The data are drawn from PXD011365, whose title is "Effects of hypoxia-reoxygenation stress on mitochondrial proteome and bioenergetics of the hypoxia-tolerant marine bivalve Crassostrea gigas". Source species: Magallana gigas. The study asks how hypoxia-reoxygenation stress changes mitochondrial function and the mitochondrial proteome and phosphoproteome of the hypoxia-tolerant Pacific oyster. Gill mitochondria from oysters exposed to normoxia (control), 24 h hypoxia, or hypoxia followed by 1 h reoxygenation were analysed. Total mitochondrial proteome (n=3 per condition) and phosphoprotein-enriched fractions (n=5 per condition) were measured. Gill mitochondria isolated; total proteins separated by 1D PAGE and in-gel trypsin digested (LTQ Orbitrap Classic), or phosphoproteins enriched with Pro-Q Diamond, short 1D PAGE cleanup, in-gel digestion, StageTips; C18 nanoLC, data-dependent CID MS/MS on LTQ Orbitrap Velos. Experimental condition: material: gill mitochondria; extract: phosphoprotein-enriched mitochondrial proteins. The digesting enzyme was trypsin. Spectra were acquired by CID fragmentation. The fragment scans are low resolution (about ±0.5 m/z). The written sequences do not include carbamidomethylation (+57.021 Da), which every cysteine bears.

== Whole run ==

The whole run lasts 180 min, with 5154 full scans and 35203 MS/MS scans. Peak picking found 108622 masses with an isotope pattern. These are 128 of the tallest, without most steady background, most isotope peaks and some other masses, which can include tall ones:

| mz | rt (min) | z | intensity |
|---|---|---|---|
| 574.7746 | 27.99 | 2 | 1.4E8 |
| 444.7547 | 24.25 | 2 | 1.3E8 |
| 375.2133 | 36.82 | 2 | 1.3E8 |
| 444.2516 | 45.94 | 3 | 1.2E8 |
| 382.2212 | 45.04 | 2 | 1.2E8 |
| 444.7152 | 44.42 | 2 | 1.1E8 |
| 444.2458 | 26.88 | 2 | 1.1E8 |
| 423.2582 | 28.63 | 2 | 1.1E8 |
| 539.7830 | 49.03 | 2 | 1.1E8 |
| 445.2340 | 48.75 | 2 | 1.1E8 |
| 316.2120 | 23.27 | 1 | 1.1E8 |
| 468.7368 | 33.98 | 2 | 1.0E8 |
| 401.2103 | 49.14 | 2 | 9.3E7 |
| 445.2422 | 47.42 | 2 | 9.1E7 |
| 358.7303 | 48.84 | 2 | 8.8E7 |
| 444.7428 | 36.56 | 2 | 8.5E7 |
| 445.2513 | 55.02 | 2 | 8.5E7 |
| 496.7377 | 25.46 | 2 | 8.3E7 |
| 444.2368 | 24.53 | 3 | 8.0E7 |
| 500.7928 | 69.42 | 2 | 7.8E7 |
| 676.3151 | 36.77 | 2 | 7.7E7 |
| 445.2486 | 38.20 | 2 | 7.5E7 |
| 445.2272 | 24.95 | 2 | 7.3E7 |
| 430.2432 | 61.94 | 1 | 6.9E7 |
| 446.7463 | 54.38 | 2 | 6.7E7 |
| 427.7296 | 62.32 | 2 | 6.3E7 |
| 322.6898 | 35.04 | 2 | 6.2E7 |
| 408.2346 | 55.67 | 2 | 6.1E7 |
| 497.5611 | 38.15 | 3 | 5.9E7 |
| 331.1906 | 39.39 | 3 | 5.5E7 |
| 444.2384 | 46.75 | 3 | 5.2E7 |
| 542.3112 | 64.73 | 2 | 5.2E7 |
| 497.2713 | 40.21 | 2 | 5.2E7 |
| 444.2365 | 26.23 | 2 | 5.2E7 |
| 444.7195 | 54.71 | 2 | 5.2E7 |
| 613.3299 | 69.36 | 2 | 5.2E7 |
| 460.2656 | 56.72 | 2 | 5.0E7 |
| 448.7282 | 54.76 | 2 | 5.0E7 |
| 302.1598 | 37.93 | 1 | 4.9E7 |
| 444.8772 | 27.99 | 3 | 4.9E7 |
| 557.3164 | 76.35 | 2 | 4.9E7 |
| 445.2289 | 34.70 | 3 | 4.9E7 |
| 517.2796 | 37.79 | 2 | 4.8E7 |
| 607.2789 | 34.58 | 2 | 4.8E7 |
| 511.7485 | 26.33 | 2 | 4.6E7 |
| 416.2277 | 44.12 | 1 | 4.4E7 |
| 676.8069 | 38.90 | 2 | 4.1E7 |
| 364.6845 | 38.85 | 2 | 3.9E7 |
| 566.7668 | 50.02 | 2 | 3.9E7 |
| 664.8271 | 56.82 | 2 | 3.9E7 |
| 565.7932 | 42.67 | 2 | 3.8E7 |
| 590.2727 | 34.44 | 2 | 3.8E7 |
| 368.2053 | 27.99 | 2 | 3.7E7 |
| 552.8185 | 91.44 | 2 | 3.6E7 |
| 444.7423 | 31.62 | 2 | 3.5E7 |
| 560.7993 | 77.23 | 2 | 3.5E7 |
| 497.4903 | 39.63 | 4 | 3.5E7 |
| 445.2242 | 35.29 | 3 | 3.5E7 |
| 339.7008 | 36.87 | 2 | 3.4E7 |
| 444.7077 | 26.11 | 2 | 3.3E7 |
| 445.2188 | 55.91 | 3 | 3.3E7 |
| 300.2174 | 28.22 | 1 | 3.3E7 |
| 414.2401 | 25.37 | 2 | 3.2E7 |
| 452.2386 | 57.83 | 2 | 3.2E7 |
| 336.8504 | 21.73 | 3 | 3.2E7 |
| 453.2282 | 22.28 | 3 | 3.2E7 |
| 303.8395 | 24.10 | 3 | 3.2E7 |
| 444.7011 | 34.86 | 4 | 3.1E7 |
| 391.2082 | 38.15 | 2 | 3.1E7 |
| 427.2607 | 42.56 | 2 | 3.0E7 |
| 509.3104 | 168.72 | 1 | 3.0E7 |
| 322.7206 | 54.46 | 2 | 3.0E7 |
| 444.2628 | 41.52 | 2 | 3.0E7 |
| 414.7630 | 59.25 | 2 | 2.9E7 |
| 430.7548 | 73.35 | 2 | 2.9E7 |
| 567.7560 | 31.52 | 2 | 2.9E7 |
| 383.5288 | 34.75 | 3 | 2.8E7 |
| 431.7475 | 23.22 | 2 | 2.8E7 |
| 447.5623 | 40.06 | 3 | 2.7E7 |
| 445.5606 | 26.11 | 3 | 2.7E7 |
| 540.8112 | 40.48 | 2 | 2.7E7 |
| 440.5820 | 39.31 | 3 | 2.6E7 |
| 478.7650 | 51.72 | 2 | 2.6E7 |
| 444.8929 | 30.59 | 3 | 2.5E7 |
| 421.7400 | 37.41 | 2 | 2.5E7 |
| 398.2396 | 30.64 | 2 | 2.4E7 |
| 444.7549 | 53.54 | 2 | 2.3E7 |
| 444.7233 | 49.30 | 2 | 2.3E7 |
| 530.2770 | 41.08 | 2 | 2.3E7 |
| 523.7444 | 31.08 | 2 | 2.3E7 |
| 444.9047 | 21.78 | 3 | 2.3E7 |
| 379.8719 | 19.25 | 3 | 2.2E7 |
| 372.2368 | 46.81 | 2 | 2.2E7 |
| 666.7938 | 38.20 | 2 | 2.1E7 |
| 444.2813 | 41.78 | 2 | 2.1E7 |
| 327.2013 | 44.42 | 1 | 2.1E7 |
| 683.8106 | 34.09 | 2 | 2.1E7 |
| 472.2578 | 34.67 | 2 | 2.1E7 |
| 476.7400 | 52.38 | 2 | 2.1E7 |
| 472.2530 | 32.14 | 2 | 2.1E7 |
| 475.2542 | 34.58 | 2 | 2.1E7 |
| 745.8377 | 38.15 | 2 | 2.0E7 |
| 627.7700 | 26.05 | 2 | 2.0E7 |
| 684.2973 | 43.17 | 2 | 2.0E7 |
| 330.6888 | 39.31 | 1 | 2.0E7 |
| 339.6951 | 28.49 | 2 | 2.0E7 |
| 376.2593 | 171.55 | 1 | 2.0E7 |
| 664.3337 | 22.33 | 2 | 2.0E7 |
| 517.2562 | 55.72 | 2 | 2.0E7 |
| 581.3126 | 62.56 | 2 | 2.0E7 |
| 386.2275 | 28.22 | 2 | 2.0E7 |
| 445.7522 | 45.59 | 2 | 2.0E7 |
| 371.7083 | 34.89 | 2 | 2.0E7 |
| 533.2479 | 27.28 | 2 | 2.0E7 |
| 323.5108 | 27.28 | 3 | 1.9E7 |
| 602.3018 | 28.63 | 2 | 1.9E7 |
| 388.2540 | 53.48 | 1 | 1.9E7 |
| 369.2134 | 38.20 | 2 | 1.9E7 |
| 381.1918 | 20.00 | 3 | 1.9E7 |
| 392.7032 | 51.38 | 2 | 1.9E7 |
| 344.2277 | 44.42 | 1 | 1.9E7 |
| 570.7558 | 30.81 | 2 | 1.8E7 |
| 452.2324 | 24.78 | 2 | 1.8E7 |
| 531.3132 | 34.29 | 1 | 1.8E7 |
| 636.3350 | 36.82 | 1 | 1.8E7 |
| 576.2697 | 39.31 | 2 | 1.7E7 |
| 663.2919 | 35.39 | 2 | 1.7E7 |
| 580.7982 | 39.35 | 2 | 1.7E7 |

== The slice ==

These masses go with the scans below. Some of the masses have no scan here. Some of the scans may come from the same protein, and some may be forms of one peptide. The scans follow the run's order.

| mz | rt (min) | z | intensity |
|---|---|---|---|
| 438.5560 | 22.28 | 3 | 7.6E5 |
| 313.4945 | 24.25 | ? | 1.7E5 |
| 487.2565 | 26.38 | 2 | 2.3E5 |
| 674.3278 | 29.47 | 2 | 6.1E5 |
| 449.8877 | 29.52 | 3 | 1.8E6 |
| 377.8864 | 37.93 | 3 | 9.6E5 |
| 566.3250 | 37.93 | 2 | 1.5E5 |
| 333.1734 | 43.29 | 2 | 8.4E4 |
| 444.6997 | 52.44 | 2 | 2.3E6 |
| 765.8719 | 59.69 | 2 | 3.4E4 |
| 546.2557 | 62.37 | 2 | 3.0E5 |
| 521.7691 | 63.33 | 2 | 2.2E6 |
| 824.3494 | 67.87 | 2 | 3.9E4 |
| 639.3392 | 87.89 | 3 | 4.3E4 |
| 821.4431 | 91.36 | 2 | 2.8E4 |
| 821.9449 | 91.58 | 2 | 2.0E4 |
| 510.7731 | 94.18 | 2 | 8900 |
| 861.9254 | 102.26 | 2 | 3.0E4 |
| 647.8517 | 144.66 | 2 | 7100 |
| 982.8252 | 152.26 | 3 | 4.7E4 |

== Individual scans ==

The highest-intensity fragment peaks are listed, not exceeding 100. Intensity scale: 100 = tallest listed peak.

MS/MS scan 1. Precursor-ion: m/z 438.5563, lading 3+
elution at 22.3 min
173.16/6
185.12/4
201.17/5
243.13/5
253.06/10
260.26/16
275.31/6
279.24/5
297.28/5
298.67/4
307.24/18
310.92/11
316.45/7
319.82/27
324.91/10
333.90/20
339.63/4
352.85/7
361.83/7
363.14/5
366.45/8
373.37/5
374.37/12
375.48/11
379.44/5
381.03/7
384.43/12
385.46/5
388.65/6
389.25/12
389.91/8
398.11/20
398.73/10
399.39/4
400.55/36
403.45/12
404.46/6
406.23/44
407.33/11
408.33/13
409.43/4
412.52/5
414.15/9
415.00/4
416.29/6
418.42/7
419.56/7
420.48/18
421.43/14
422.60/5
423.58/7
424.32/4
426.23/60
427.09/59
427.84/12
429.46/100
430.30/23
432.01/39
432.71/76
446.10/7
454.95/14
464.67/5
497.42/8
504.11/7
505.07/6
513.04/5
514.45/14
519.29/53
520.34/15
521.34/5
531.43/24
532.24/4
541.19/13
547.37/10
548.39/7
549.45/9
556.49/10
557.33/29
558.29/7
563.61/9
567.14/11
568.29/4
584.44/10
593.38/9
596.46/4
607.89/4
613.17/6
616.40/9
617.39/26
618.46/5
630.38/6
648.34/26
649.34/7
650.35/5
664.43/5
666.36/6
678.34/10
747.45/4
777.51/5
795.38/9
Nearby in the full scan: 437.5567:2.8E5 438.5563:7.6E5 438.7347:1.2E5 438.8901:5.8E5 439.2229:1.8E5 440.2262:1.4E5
Marked peaks: 307.24 [y2 +CK] | 406.23 [y3 +V] | 519.29 [y4 +I] | 648.34 [y5 +E] | 747.45 [y6 +V] | 374.37 [y6++] | 531.43 [y9++ +KGE] | 400.55 [y10+++ +H] | 253.06 [b2 +DH] | 567.14 [b5 +KGE] | 666.36 [b6 +V] | 333.90 [b6++] | 795.38 [b7 +E] | 398.11 [b7++] | 454.95 [b8++ +I] | 584.44 [b10++ +VC] | 324.91 [y5++ or b6-H2O++] | 389.25 [b7-H2O++ or y3-NH3] | 432.71 [prec-H2O+++] | 407.33 [y3 isotope] | 520.34 [y4 isotope] | 568.29 [b5 isotope] | 649.34 [y5 isotope]
Candidate: DHKGEVEIVCK (confident)

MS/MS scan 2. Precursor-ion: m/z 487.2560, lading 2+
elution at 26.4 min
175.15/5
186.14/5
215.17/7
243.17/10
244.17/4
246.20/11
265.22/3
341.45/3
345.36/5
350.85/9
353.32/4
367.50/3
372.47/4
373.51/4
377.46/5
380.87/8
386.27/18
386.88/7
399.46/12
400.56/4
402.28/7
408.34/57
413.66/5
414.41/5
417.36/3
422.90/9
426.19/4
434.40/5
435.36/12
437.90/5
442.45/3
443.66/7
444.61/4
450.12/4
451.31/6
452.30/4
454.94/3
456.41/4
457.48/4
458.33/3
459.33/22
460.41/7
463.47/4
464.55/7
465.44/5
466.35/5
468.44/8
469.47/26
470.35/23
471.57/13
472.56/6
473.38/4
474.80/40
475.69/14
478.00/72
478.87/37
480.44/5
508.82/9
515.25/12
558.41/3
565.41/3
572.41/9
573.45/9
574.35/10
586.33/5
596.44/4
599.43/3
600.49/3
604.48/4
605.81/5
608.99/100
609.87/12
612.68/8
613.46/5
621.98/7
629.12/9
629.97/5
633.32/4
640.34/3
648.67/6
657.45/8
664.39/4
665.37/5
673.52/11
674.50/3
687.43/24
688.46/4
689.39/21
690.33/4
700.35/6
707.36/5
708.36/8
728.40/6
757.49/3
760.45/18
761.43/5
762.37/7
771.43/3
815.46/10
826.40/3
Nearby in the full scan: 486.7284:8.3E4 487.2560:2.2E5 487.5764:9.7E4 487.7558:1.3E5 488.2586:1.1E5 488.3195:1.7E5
Marked peaks: 175.15 [y1 +R] | 246.20 [y2 +A] | 345.36 [y3 +V] | 459.33 [y4 +N] | 572.41 [y5 +I] | 687.43 [y6 +D] | 815.46 [y7 +Q] | 408.34 [y7++] | 402.28 [b4] | 515.25 [b5 +I] | 728.40 [b7 +NV] | 478.00 [prec-H2O++] | 460.41 [y4 isotope] | 688.46 [y6 isotope]
Candidate: SAQDINVAR (confident)

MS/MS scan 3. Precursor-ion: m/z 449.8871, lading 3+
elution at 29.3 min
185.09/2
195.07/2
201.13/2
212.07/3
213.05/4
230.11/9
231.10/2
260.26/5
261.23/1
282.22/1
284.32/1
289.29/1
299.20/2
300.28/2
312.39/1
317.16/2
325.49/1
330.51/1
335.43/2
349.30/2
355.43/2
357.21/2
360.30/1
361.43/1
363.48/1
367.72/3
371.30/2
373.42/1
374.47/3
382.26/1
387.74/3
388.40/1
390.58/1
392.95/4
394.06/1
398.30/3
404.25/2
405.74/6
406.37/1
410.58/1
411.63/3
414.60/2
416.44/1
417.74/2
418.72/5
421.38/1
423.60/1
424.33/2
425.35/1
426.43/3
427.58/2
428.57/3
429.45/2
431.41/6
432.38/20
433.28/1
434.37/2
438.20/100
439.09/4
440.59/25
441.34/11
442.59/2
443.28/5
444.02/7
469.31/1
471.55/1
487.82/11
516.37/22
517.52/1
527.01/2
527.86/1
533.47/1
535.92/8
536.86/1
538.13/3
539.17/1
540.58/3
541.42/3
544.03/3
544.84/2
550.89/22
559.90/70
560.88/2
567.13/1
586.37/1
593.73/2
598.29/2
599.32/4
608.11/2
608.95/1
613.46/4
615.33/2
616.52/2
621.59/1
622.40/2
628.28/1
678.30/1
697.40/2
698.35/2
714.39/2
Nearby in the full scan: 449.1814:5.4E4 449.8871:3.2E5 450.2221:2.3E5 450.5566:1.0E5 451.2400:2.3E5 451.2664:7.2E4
Marked peaks: 260.26 [y2 +LK] | 387.74 [y6++] | 487.82 [y8++ +SI] | 516.37 [y9++ +G] | 559.90 [y10++ +S] | 230.11 [b2 +DN] | 317.16 [b3 +S] | 550.89 [y10-H2O++] | 212.07 [b2-H2O] | 535.92 [b10-H2O++]
Candidate: DNSGSIDRNELK (confident)

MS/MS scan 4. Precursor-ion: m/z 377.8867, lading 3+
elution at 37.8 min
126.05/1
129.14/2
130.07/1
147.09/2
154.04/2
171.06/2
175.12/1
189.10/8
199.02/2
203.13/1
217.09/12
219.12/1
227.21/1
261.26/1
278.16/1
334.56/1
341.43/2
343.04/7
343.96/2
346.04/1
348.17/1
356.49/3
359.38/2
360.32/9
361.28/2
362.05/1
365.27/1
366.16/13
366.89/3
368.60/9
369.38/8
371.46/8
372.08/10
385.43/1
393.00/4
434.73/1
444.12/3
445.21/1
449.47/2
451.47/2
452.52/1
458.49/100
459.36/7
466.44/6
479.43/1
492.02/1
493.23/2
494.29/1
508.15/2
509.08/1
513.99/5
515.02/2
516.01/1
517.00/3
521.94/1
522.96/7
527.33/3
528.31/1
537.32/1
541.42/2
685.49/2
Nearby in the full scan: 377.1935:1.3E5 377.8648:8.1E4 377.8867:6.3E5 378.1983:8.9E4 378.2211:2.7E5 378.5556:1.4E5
Marked peaks: 393.00 [y7++] | 458.49 [y8++ +M] | 522.96 [y9++ +E] | 217.09 [b2 +SE] | 189.10 [a2] | 372.08 [prec-H2O+++]
Candidate: SEMVTIKPVK (confident)

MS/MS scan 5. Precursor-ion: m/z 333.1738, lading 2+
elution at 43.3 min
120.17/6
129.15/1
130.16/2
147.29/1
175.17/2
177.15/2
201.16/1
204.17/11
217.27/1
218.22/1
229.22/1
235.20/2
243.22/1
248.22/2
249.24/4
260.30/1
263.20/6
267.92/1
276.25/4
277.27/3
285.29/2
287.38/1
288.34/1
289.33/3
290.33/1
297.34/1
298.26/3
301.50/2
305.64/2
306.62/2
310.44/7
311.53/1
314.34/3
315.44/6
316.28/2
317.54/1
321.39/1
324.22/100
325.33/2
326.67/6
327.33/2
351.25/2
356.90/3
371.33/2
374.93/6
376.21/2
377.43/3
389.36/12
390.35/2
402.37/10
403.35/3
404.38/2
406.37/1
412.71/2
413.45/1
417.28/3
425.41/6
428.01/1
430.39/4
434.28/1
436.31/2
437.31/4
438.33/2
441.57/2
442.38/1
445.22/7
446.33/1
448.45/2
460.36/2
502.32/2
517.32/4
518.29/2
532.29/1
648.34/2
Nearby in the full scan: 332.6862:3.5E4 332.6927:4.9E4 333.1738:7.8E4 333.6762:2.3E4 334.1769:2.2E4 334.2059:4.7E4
Marked peaks: no ion series assigned
Candidate: not identified

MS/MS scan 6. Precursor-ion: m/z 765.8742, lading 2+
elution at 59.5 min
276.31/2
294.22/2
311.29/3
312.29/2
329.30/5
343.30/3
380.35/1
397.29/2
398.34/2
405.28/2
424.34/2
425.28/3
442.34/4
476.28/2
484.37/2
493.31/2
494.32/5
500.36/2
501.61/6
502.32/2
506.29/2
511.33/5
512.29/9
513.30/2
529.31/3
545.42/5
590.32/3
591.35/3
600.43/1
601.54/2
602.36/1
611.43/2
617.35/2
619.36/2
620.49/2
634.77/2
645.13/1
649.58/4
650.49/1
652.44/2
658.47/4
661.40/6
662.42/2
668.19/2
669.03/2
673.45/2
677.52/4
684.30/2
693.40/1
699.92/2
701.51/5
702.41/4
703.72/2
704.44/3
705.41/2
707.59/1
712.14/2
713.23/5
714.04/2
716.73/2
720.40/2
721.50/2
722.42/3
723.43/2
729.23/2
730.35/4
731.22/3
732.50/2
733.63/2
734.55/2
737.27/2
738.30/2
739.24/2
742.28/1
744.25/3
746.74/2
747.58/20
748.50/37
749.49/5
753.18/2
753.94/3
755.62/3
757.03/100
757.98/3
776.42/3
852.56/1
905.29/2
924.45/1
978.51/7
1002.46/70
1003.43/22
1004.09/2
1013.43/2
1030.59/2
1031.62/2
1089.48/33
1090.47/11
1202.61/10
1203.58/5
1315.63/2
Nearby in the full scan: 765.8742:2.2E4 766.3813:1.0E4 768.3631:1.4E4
Marked peaks: 276.31 [y2 +TR] | 405.28 [y3 +E] | 476.28 [y4 +A] | 590.32 [y5 +N] | 661.40 [y6 +A] | 776.42 [y7 +D] | 1002.46 [y9 +PE] | 1089.48 [y10 +S] | 545.42 [y10++] | 1202.61 [y11 +L] | 658.47 [y12++ +I] | 329.30 [b3 +QSI] | 442.34 [b4 +L] | 529.31 [b5 +S] | 311.29 [b3-H2O] | 424.34 [b4-H2O] | 425.28 [b4-NH3] | 511.33 [b5-H2O] | 512.29 [b5-NH3] | 757.03 [prec-H2O++] | 513.30 [b5-NH3 isotope] | 662.42 [y6 isotope] | 1003.43 [y9 isotope] | 1090.47 [y10 isotope] | 1203.58 [y11 isotope]
Candidate: QSILSPEDANAETR (confident)

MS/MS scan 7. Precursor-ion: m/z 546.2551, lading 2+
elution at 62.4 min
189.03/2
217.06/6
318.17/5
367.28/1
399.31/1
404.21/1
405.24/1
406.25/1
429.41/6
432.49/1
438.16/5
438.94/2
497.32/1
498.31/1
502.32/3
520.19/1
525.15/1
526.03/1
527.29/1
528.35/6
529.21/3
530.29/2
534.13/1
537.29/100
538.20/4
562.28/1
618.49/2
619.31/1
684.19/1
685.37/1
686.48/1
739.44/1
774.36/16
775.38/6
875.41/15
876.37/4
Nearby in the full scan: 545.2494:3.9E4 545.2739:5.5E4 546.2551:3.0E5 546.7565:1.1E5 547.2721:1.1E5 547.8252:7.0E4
Marked peaks: 774.36 [y6] | 875.41 [y7 +T] | 438.16 [y7++] | 217.06 [b2 +SE] | 318.17 [b3 +T] | 562.28 [b5 +PF] | 429.41 [y7-H2O++] | 537.29 [prec-H2O++] | 775.38 [y6 isotope] | 876.37 [y7 isotope]
Candidate: SETPFYYGK (confident)

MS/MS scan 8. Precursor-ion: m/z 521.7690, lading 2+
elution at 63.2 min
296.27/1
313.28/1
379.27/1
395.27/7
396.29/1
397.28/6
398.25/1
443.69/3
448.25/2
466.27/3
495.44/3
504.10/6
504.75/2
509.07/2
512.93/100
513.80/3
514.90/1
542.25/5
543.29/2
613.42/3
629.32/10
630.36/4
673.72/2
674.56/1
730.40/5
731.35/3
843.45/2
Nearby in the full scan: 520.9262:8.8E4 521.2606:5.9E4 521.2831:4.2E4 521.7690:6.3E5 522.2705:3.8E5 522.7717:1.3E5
Marked peaks: 395.27 [y3 +GYR] | 542.25 [y4 +F] | 629.32 [y5 +S] | 730.40 [y6 +T] | 843.45 [y7 +L] | 397.28 [b4-NH3] | 512.93 [prec-H2O++] | 398.25 [b4-NH3 isotope] | 543.29 [y4 isotope] | 731.35 [y6 isotope]
Candidate: QALTSFGYR (confident)

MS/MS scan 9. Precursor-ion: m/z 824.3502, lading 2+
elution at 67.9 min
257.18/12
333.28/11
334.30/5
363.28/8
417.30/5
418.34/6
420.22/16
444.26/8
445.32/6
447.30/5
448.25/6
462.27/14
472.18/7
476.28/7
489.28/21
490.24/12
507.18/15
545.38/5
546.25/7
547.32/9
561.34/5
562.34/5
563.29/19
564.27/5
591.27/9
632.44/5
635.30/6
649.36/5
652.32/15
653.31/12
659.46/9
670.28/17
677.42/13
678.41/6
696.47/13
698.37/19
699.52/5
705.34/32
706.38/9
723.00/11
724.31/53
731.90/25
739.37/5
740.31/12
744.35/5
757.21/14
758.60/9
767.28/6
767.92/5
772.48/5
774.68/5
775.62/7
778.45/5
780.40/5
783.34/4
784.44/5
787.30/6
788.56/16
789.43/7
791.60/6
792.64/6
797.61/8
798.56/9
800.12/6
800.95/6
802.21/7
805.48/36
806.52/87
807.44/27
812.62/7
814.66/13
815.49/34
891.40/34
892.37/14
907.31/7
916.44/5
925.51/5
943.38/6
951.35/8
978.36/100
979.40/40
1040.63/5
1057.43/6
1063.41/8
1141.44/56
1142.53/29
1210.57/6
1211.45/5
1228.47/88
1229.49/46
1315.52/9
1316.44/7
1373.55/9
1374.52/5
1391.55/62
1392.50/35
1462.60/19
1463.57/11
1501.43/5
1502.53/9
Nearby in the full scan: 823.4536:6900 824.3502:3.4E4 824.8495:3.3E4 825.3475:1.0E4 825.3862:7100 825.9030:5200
Marked peaks: 333.28 [y3 +GEK] | 462.27 [y4 +E] | 591.27 [y5 +E] | 705.34 [y6 +N] | 891.40 [y7 +W] | 978.36 [y8 +S] | 1141.44 [y9 +Y] | 1228.47 [y10 +S] | 1391.55 [y11 +Y] | 696.47 [y11++] | 1462.60 [y12 +A] | 731.90 [y12++] | 767.28 [y13++ +A] | 257.18 [b3 +NAA] | 420.22 [b4 +Y] | 507.18 [b5 +S] | 670.28 [b6 +Y] | 757.21 [b7 +S] | 943.38 [b8 +W] | 1057.43 [b9 +N] | 1315.52 [b11 +EE] | 1501.43 [b13 +GE] | 444.26 [y4-H2O] | 1210.57 [y10-H2O] | 1373.55 [y11-H2O] | 723.00 [y12-H2O++] | 489.28 [b5-H2O] | 652.32 [b6-H2O] | 739.37 [b7-H2O] | 740.31 [b7-NH3] | 925.51 [b8-H2O] | 815.49 [prec-H2O++] | 706.38 [y6 isotope] | 892.37 [y7 isotope] | 979.40 [y8 isotope] | 1142.53 [y9 isotope] | 1229.49 [y10 isotope] | 1316.44 [b11 isotope] | 1392.50 [y11 isotope] | 1463.57 [y12 isotope]
Candidate: NAAYSYSWNEEGEK (confident)

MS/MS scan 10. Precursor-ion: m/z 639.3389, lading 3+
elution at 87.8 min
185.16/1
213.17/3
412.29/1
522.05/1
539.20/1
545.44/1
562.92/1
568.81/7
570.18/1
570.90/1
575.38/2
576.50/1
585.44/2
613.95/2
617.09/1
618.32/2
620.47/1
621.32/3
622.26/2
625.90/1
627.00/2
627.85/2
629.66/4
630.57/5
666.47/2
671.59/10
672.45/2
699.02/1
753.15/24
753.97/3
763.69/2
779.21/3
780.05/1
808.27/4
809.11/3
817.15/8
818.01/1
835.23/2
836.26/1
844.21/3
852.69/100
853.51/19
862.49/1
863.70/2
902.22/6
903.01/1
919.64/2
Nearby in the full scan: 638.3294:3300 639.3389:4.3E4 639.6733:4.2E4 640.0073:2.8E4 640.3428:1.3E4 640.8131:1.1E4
Marked peaks: 585.44 [y10++] | 613.95 [y11++ +G] | 671.59 [y12++ +N(deam)] | 753.15 [y13++ +Y] | 817.15 [y14++ +Q] | 852.69 [y15++ +A] | 568.81 [y15+++] | 902.22 [y16++ +V] | 213.17 [b2 +IV]
Candidate: IVAQYN(deam)GHLGPVYSLQR (probable)

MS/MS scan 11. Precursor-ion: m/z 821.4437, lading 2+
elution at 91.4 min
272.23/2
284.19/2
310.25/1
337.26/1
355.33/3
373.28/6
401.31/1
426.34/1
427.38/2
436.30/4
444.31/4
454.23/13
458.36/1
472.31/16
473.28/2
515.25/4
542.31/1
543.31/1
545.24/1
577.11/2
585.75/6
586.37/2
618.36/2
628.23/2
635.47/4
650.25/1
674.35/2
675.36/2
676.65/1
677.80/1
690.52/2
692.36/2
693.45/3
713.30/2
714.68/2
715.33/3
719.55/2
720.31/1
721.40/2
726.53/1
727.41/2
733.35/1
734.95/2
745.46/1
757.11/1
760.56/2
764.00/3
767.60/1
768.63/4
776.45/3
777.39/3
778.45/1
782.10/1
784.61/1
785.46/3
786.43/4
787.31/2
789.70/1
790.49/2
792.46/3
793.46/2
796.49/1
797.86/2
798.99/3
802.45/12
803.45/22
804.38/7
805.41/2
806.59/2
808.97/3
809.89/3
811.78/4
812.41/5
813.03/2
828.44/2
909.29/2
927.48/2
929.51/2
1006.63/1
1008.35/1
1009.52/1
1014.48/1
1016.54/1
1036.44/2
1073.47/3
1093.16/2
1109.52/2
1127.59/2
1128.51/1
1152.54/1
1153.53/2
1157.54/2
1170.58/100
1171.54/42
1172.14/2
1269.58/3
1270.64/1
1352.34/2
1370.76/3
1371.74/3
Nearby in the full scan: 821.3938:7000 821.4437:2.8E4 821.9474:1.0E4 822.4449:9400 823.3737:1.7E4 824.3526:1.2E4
Marked peaks: 272.23 [y2 +PR] | 515.25 [y5 +GGE] | 628.23 [y6 +L] | 715.33 [y7 +S] | 1073.47 [y11] | 1170.58 [y12 +P] | 585.75 [y12++] | 1269.58 [y13 +V] | 635.47 [y13++] | 373.28 [b4] | 472.31 [b5 +V] | 713.30 [b8 +PGS] | 1370.76 [b15] | 284.19 [b3-H2O] | 355.33 [b4-H2O] | 454.23 [b5-H2O] | 444.31 [a5] | 786.43 [a9] | 812.41 [prec-H2O++] | 473.28 [b5 isotope] | 1171.54 [y12 isotope] | 1270.64 [y13 isotope] | 1371.74 [b15 isotope]
Candidate: TSLAVPGSTLSLGGEPR (confident)

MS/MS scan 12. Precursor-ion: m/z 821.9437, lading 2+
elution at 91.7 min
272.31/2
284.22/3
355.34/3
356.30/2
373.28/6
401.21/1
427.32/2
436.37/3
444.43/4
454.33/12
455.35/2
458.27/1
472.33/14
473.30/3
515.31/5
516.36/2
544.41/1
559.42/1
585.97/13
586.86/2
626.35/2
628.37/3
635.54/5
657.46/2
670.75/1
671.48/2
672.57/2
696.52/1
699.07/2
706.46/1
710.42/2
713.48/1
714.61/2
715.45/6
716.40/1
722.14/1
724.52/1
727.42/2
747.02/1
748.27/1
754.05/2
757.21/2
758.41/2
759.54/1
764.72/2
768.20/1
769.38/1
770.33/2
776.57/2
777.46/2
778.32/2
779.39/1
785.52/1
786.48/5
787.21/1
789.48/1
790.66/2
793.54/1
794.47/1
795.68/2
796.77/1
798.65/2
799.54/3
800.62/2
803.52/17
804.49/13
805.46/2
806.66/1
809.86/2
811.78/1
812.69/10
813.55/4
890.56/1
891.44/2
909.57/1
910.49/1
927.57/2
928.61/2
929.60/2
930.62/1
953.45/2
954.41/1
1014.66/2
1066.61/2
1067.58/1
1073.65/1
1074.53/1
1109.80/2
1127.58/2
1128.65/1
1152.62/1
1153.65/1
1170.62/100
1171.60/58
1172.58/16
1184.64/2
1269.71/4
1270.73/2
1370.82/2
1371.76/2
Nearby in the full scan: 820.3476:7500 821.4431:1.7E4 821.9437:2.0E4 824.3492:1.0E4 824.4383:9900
Marked peaks: 272.31 [y2 +PR] | 515.31 [y5 +GGE] | 628.37 [y6 +L] | 715.45 [y7 +S] | 1170.62 [y12] | 585.97 [y12++] | 1269.71 [y13 +V] | 635.54 [y13++] | 373.28 [b4] | 472.33 [b5 +V] | 927.57 [b10] | 1127.58 [b12 +SL] | 1370.82 [b15 +GGE] | 284.22 [b3-H2O] | 355.34 [b4-H2O] | 454.33 [b5-H2O] | 444.43 [a5] | 786.48 [a9] | 812.69 [prec-H2O++] | 455.35 [b5-H2O isotope] | 473.30 [b5 isotope] | 516.36 [y5 isotope] | 716.40 [y7 isotope] | 1128.65 [b12 isotope] | 1171.60 [y12 isotope] | 1270.73 [y13 isotope] | 1371.76 [b15 isotope]
Candidate: TSLAVPGSTLSLGGEPR isolated at M+1 (confident)

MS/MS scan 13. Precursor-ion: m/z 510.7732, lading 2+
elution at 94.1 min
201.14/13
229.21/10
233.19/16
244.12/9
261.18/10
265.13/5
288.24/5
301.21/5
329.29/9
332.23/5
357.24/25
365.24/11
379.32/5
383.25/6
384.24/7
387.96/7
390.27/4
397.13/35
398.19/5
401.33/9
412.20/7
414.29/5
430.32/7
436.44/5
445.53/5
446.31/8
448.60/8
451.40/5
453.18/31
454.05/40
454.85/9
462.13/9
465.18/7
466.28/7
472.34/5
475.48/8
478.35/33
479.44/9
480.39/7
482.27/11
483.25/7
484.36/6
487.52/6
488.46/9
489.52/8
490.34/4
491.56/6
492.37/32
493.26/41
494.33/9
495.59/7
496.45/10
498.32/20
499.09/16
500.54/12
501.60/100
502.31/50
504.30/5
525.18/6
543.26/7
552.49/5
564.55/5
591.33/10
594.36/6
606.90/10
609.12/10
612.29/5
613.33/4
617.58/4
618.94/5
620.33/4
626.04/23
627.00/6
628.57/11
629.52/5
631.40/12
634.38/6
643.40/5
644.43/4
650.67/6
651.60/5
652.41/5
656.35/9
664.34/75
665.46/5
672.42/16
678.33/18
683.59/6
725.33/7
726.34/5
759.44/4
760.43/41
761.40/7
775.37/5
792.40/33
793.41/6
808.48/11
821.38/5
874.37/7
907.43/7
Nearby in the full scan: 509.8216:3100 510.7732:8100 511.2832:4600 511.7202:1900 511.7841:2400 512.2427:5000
Marked peaks: 365.24 [y3 +AM(ox)K] | 478.35 [y4 +L] | 591.33 [y5 +L] | 678.33 [y6 +S] | 792.40 [y7 +N] | 397.13 [y7++] | 453.18 [y8++ +L] | 229.21 [b2 +DL] | 430.32 [b4 +NS] | 543.26 [b5 +L] | 656.35 [b6 +L] | 874.37 [b8 +AM(ox)] | 775.37 [y7-NH3] | 412.20 [b4-H2O] | 525.18 [b5-H2O] | 201.14 [a2] | 501.60 [prec-H2O++] | 479.44 [y4 isotope] | 793.41 [y7 isotope]
Candidate: DLNSLLAM(ox)K (confident)

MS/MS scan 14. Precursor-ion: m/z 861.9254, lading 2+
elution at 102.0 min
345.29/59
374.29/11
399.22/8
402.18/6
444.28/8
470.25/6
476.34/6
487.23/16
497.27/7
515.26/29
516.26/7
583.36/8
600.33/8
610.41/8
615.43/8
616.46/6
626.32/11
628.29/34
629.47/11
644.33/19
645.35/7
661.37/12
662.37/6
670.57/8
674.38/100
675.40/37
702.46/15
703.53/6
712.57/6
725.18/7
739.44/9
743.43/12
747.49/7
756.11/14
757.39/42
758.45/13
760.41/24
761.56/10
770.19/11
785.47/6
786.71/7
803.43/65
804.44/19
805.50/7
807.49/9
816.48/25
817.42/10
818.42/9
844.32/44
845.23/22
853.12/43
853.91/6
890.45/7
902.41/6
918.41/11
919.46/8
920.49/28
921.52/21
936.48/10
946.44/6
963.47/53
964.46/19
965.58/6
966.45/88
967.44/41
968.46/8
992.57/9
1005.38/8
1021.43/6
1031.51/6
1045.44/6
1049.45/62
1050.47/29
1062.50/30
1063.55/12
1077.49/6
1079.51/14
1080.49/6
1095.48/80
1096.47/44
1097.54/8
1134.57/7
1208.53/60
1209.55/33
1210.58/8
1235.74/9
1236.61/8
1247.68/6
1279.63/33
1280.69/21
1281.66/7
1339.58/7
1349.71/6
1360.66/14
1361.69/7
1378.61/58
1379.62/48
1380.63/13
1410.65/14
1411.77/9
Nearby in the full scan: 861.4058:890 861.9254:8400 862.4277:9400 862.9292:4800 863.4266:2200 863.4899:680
Marked peaks: 345.29 [y3 +PTK] | 476.34 [y4 +M] | 674.38 [y6 +PT] | 803.43 [y7 +E] | 966.45 [y8 +Y] | 1095.48 [y9 +E] | 1208.53 [y10 +L] | 1279.63 [y11 +A] | 1410.65 [y12 +M] | 444.28 [b5] | 515.26 [b6 +A] | 628.29 [b7 +L] | 757.39 [b8 +E] | 920.49 [b9 +Y] | 1049.45 [b10 +E] | 1247.68 [b12 +PT] | 1378.61 [b13 +M] | 785.47 [y7-H2O] | 1077.49 [y9-H2O] | 497.27 [b6-H2O] | 610.41 [b7-H2O] | 739.44 [b8-H2O] | 902.41 [b9-H2O] | 1031.51 [b10-H2O] | 1360.66 [b13-H2O] | 487.23 [a6] | 600.33 [a7] | 853.12 [prec-H2O++] | 516.26 [b6 isotope] | 629.47 [b7 isotope] | 675.40 [y6 isotope] | 758.45 [b8 isotope] | 804.44 [y7 isotope] | 967.44 [y8 isotope] | 1050.47 [b10 isotope] | 1096.47 [y9 isotope] | 1209.55 [y10 isotope] | 1280.69 [y11 isotope] | 1361.69 [b13-H2O isotope] | 1379.62 [b13 isotope] | 1411.77 [y12 isotope]
Candidate: ALGAMALEYEPTMPTK (confident)

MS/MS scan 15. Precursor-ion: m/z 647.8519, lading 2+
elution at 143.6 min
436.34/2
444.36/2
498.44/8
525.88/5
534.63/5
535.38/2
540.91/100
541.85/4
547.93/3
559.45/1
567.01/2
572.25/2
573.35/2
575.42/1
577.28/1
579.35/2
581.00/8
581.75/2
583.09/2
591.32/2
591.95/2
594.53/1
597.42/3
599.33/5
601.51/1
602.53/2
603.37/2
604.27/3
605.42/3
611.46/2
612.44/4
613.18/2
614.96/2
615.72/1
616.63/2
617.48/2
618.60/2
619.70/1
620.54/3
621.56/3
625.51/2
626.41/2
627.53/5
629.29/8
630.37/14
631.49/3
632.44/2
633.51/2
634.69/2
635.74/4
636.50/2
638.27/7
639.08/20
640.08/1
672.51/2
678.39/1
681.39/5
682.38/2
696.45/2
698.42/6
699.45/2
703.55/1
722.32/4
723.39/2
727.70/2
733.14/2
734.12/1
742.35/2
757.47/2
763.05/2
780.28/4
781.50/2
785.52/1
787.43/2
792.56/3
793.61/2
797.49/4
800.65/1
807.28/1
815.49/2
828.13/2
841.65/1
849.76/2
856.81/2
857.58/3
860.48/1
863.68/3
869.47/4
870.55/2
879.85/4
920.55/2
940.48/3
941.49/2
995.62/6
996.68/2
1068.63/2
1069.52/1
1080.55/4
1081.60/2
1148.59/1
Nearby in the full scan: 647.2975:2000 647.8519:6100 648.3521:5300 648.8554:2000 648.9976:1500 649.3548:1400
Marked peaks: 722.32 [y6] | 869.47 [y7 +F] | 940.48 [y8 +A] | 1068.63 [y9 +Q] | 573.35 [b5] | 630.37 [b6 +G] | 612.44 [b6-H2O] | 639.08 [prec-H2O++] | 631.49 [b6 isotope] | 723.39 [y6 isotope] | 941.49 [y8 isotope] | 1069.52 [y9 isotope]
Candidate: LLQAFGEEFLK (probable)

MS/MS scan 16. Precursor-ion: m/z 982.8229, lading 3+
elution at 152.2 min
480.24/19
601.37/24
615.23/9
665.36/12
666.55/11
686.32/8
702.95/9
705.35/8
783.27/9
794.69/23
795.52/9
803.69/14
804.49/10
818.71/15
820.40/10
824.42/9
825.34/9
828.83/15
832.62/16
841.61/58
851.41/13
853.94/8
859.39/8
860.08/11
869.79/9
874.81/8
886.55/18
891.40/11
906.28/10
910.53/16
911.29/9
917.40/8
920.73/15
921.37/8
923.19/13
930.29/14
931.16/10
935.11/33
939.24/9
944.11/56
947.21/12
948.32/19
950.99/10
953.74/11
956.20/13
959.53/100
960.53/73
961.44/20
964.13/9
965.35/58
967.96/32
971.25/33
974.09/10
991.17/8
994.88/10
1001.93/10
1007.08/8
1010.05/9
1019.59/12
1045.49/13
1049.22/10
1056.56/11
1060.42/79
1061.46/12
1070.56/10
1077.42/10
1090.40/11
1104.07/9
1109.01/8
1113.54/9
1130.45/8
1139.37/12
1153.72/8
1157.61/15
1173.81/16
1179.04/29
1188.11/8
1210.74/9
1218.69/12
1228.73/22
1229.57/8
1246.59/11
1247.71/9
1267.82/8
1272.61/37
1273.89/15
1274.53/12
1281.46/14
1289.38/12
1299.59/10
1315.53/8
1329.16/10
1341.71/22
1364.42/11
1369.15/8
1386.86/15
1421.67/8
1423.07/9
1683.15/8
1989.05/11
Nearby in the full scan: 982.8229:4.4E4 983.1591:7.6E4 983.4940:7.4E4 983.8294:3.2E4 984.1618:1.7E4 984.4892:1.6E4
Marked peaks: 601.37 [y5] | 959.53 [y8 +PFN] | 480.24 [y8++] | 1060.42 [y9 +T] | 1246.59 [y10 +W] | 702.95 [y12++ +GT] | 803.69 [y14++ +SN] | 860.08 [y15++ +L] | 1010.05 [y18++ +QTA] | 1188.11 [y21++ +NEL] | 1281.46 [y23++ +SV] | 686.32 [b7] | 1056.56 [b10 +ELQ] | 1157.61 [b11 +T] | 1341.71 [b13 +AL] | 944.11 [b18++] | 1173.81 [b22++] | 1386.86 [b26++] | 910.53 [b9-H2O] | 935.11 [b18-H2O++] | 960.53 [y8 isotope] | 1061.46 [y9 isotope] | 1247.71 [y10 isotope]
Candidate: SGQISVNELQTALSNGTWTPFNPETVR (confident)

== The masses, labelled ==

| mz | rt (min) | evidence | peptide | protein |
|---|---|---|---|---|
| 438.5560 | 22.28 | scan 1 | DHKGEVEIVCK | a variant or close relative of sulfite oxidase (K1RFW1) |
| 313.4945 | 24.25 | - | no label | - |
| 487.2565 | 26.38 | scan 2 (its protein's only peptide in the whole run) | SAQDINVAR | Endothelin-converting enzyme 1 (A0A8W8IU05) (rests on one peptide) |
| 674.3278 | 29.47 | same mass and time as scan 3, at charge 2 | DNSGSIDRNELK | Programmed cell death protein 6 (K1QIZ7) |
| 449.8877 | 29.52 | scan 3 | DNSGSIDRNELK | Programmed cell death protein 6 (K1QIZ7) |
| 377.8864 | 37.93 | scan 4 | SEMVTIKPVK | sulfite oxidase (K1RFW1) |
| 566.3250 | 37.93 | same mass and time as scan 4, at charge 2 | SEMVTIKPVK | sulfite oxidase (K1RFW1) |
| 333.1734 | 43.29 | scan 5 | no label | - |
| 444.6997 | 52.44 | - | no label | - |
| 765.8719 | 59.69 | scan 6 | QSILSPEDANAETR | Amyloid protein-binding protein 2 (K1RBI7) |
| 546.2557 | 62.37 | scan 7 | SETPFYYGK | Large ribosomal subunit protein eL33 (A0A8W8IZU0) |
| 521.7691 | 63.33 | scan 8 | QALTSFGYR | Programmed cell death protein 6 (K1QIZ7) |
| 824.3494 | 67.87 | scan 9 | NAAYSYSWNEEGEK | Large ribosomal subunit protein bL28m (K1P1G7) |
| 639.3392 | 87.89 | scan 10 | IVAQYN(deam)GHLGPVYSLQR | Dynein intermediate chain 3, ciliary (A0A8W8KHQ8) |
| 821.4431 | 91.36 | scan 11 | TSLAVPGSTLSLGGEPR | protein kinase C (A0A8W8HNP8) |
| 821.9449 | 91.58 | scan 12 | TSLAVPGSTLSLGGEPR isolated at M+1 | protein kinase C (A0A8W8HNP8) |
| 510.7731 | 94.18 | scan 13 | DLNSLLAM(ox)K | Large ribosomal subunit protein bL28m (K1P1G7) |
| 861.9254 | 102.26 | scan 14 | ALGAMALEYEPTMPTK | Dynein intermediate chain 3, ciliary (A0A8W8KHQ8) |
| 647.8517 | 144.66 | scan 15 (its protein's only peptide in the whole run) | LLQAFGEEFLK | Uncharacterized protein (A0A8W8LLU0) (rests on one peptide) |
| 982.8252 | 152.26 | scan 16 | SGQISVNELQTALSNGTWTPFNPETVR | Programmed cell death protein 6 (K1QIZ7) |

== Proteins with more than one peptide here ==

- Scans 1 and 4: 2 peptides of sulfite oxidase (CGI_10026671, K1RFW1, Magallana gigas) or of its close relatives.
- Scans 3, 8 and 16: 3 peptides of Programmed cell death protein 6 (CGI_10023297, K1QIZ7, Magallana gigas). These scans cover residues 38-64 and 103-123 of its 190 residues.
- Scans 9 and 13: 2 peptides of Large ribosomal subunit protein bL28m (CGI_10000355, K1P1G7, Magallana gigas). These scans cover residues 8-21 and 154-162 of its 253 residues.
- Scans 10 and 14: 2 peptides of Dynein intermediate chain 3, ciliary (A0A8W8KHQ8, Magallana gigas). These scans cover residues 316-331 and 355-371 of its 604 residues.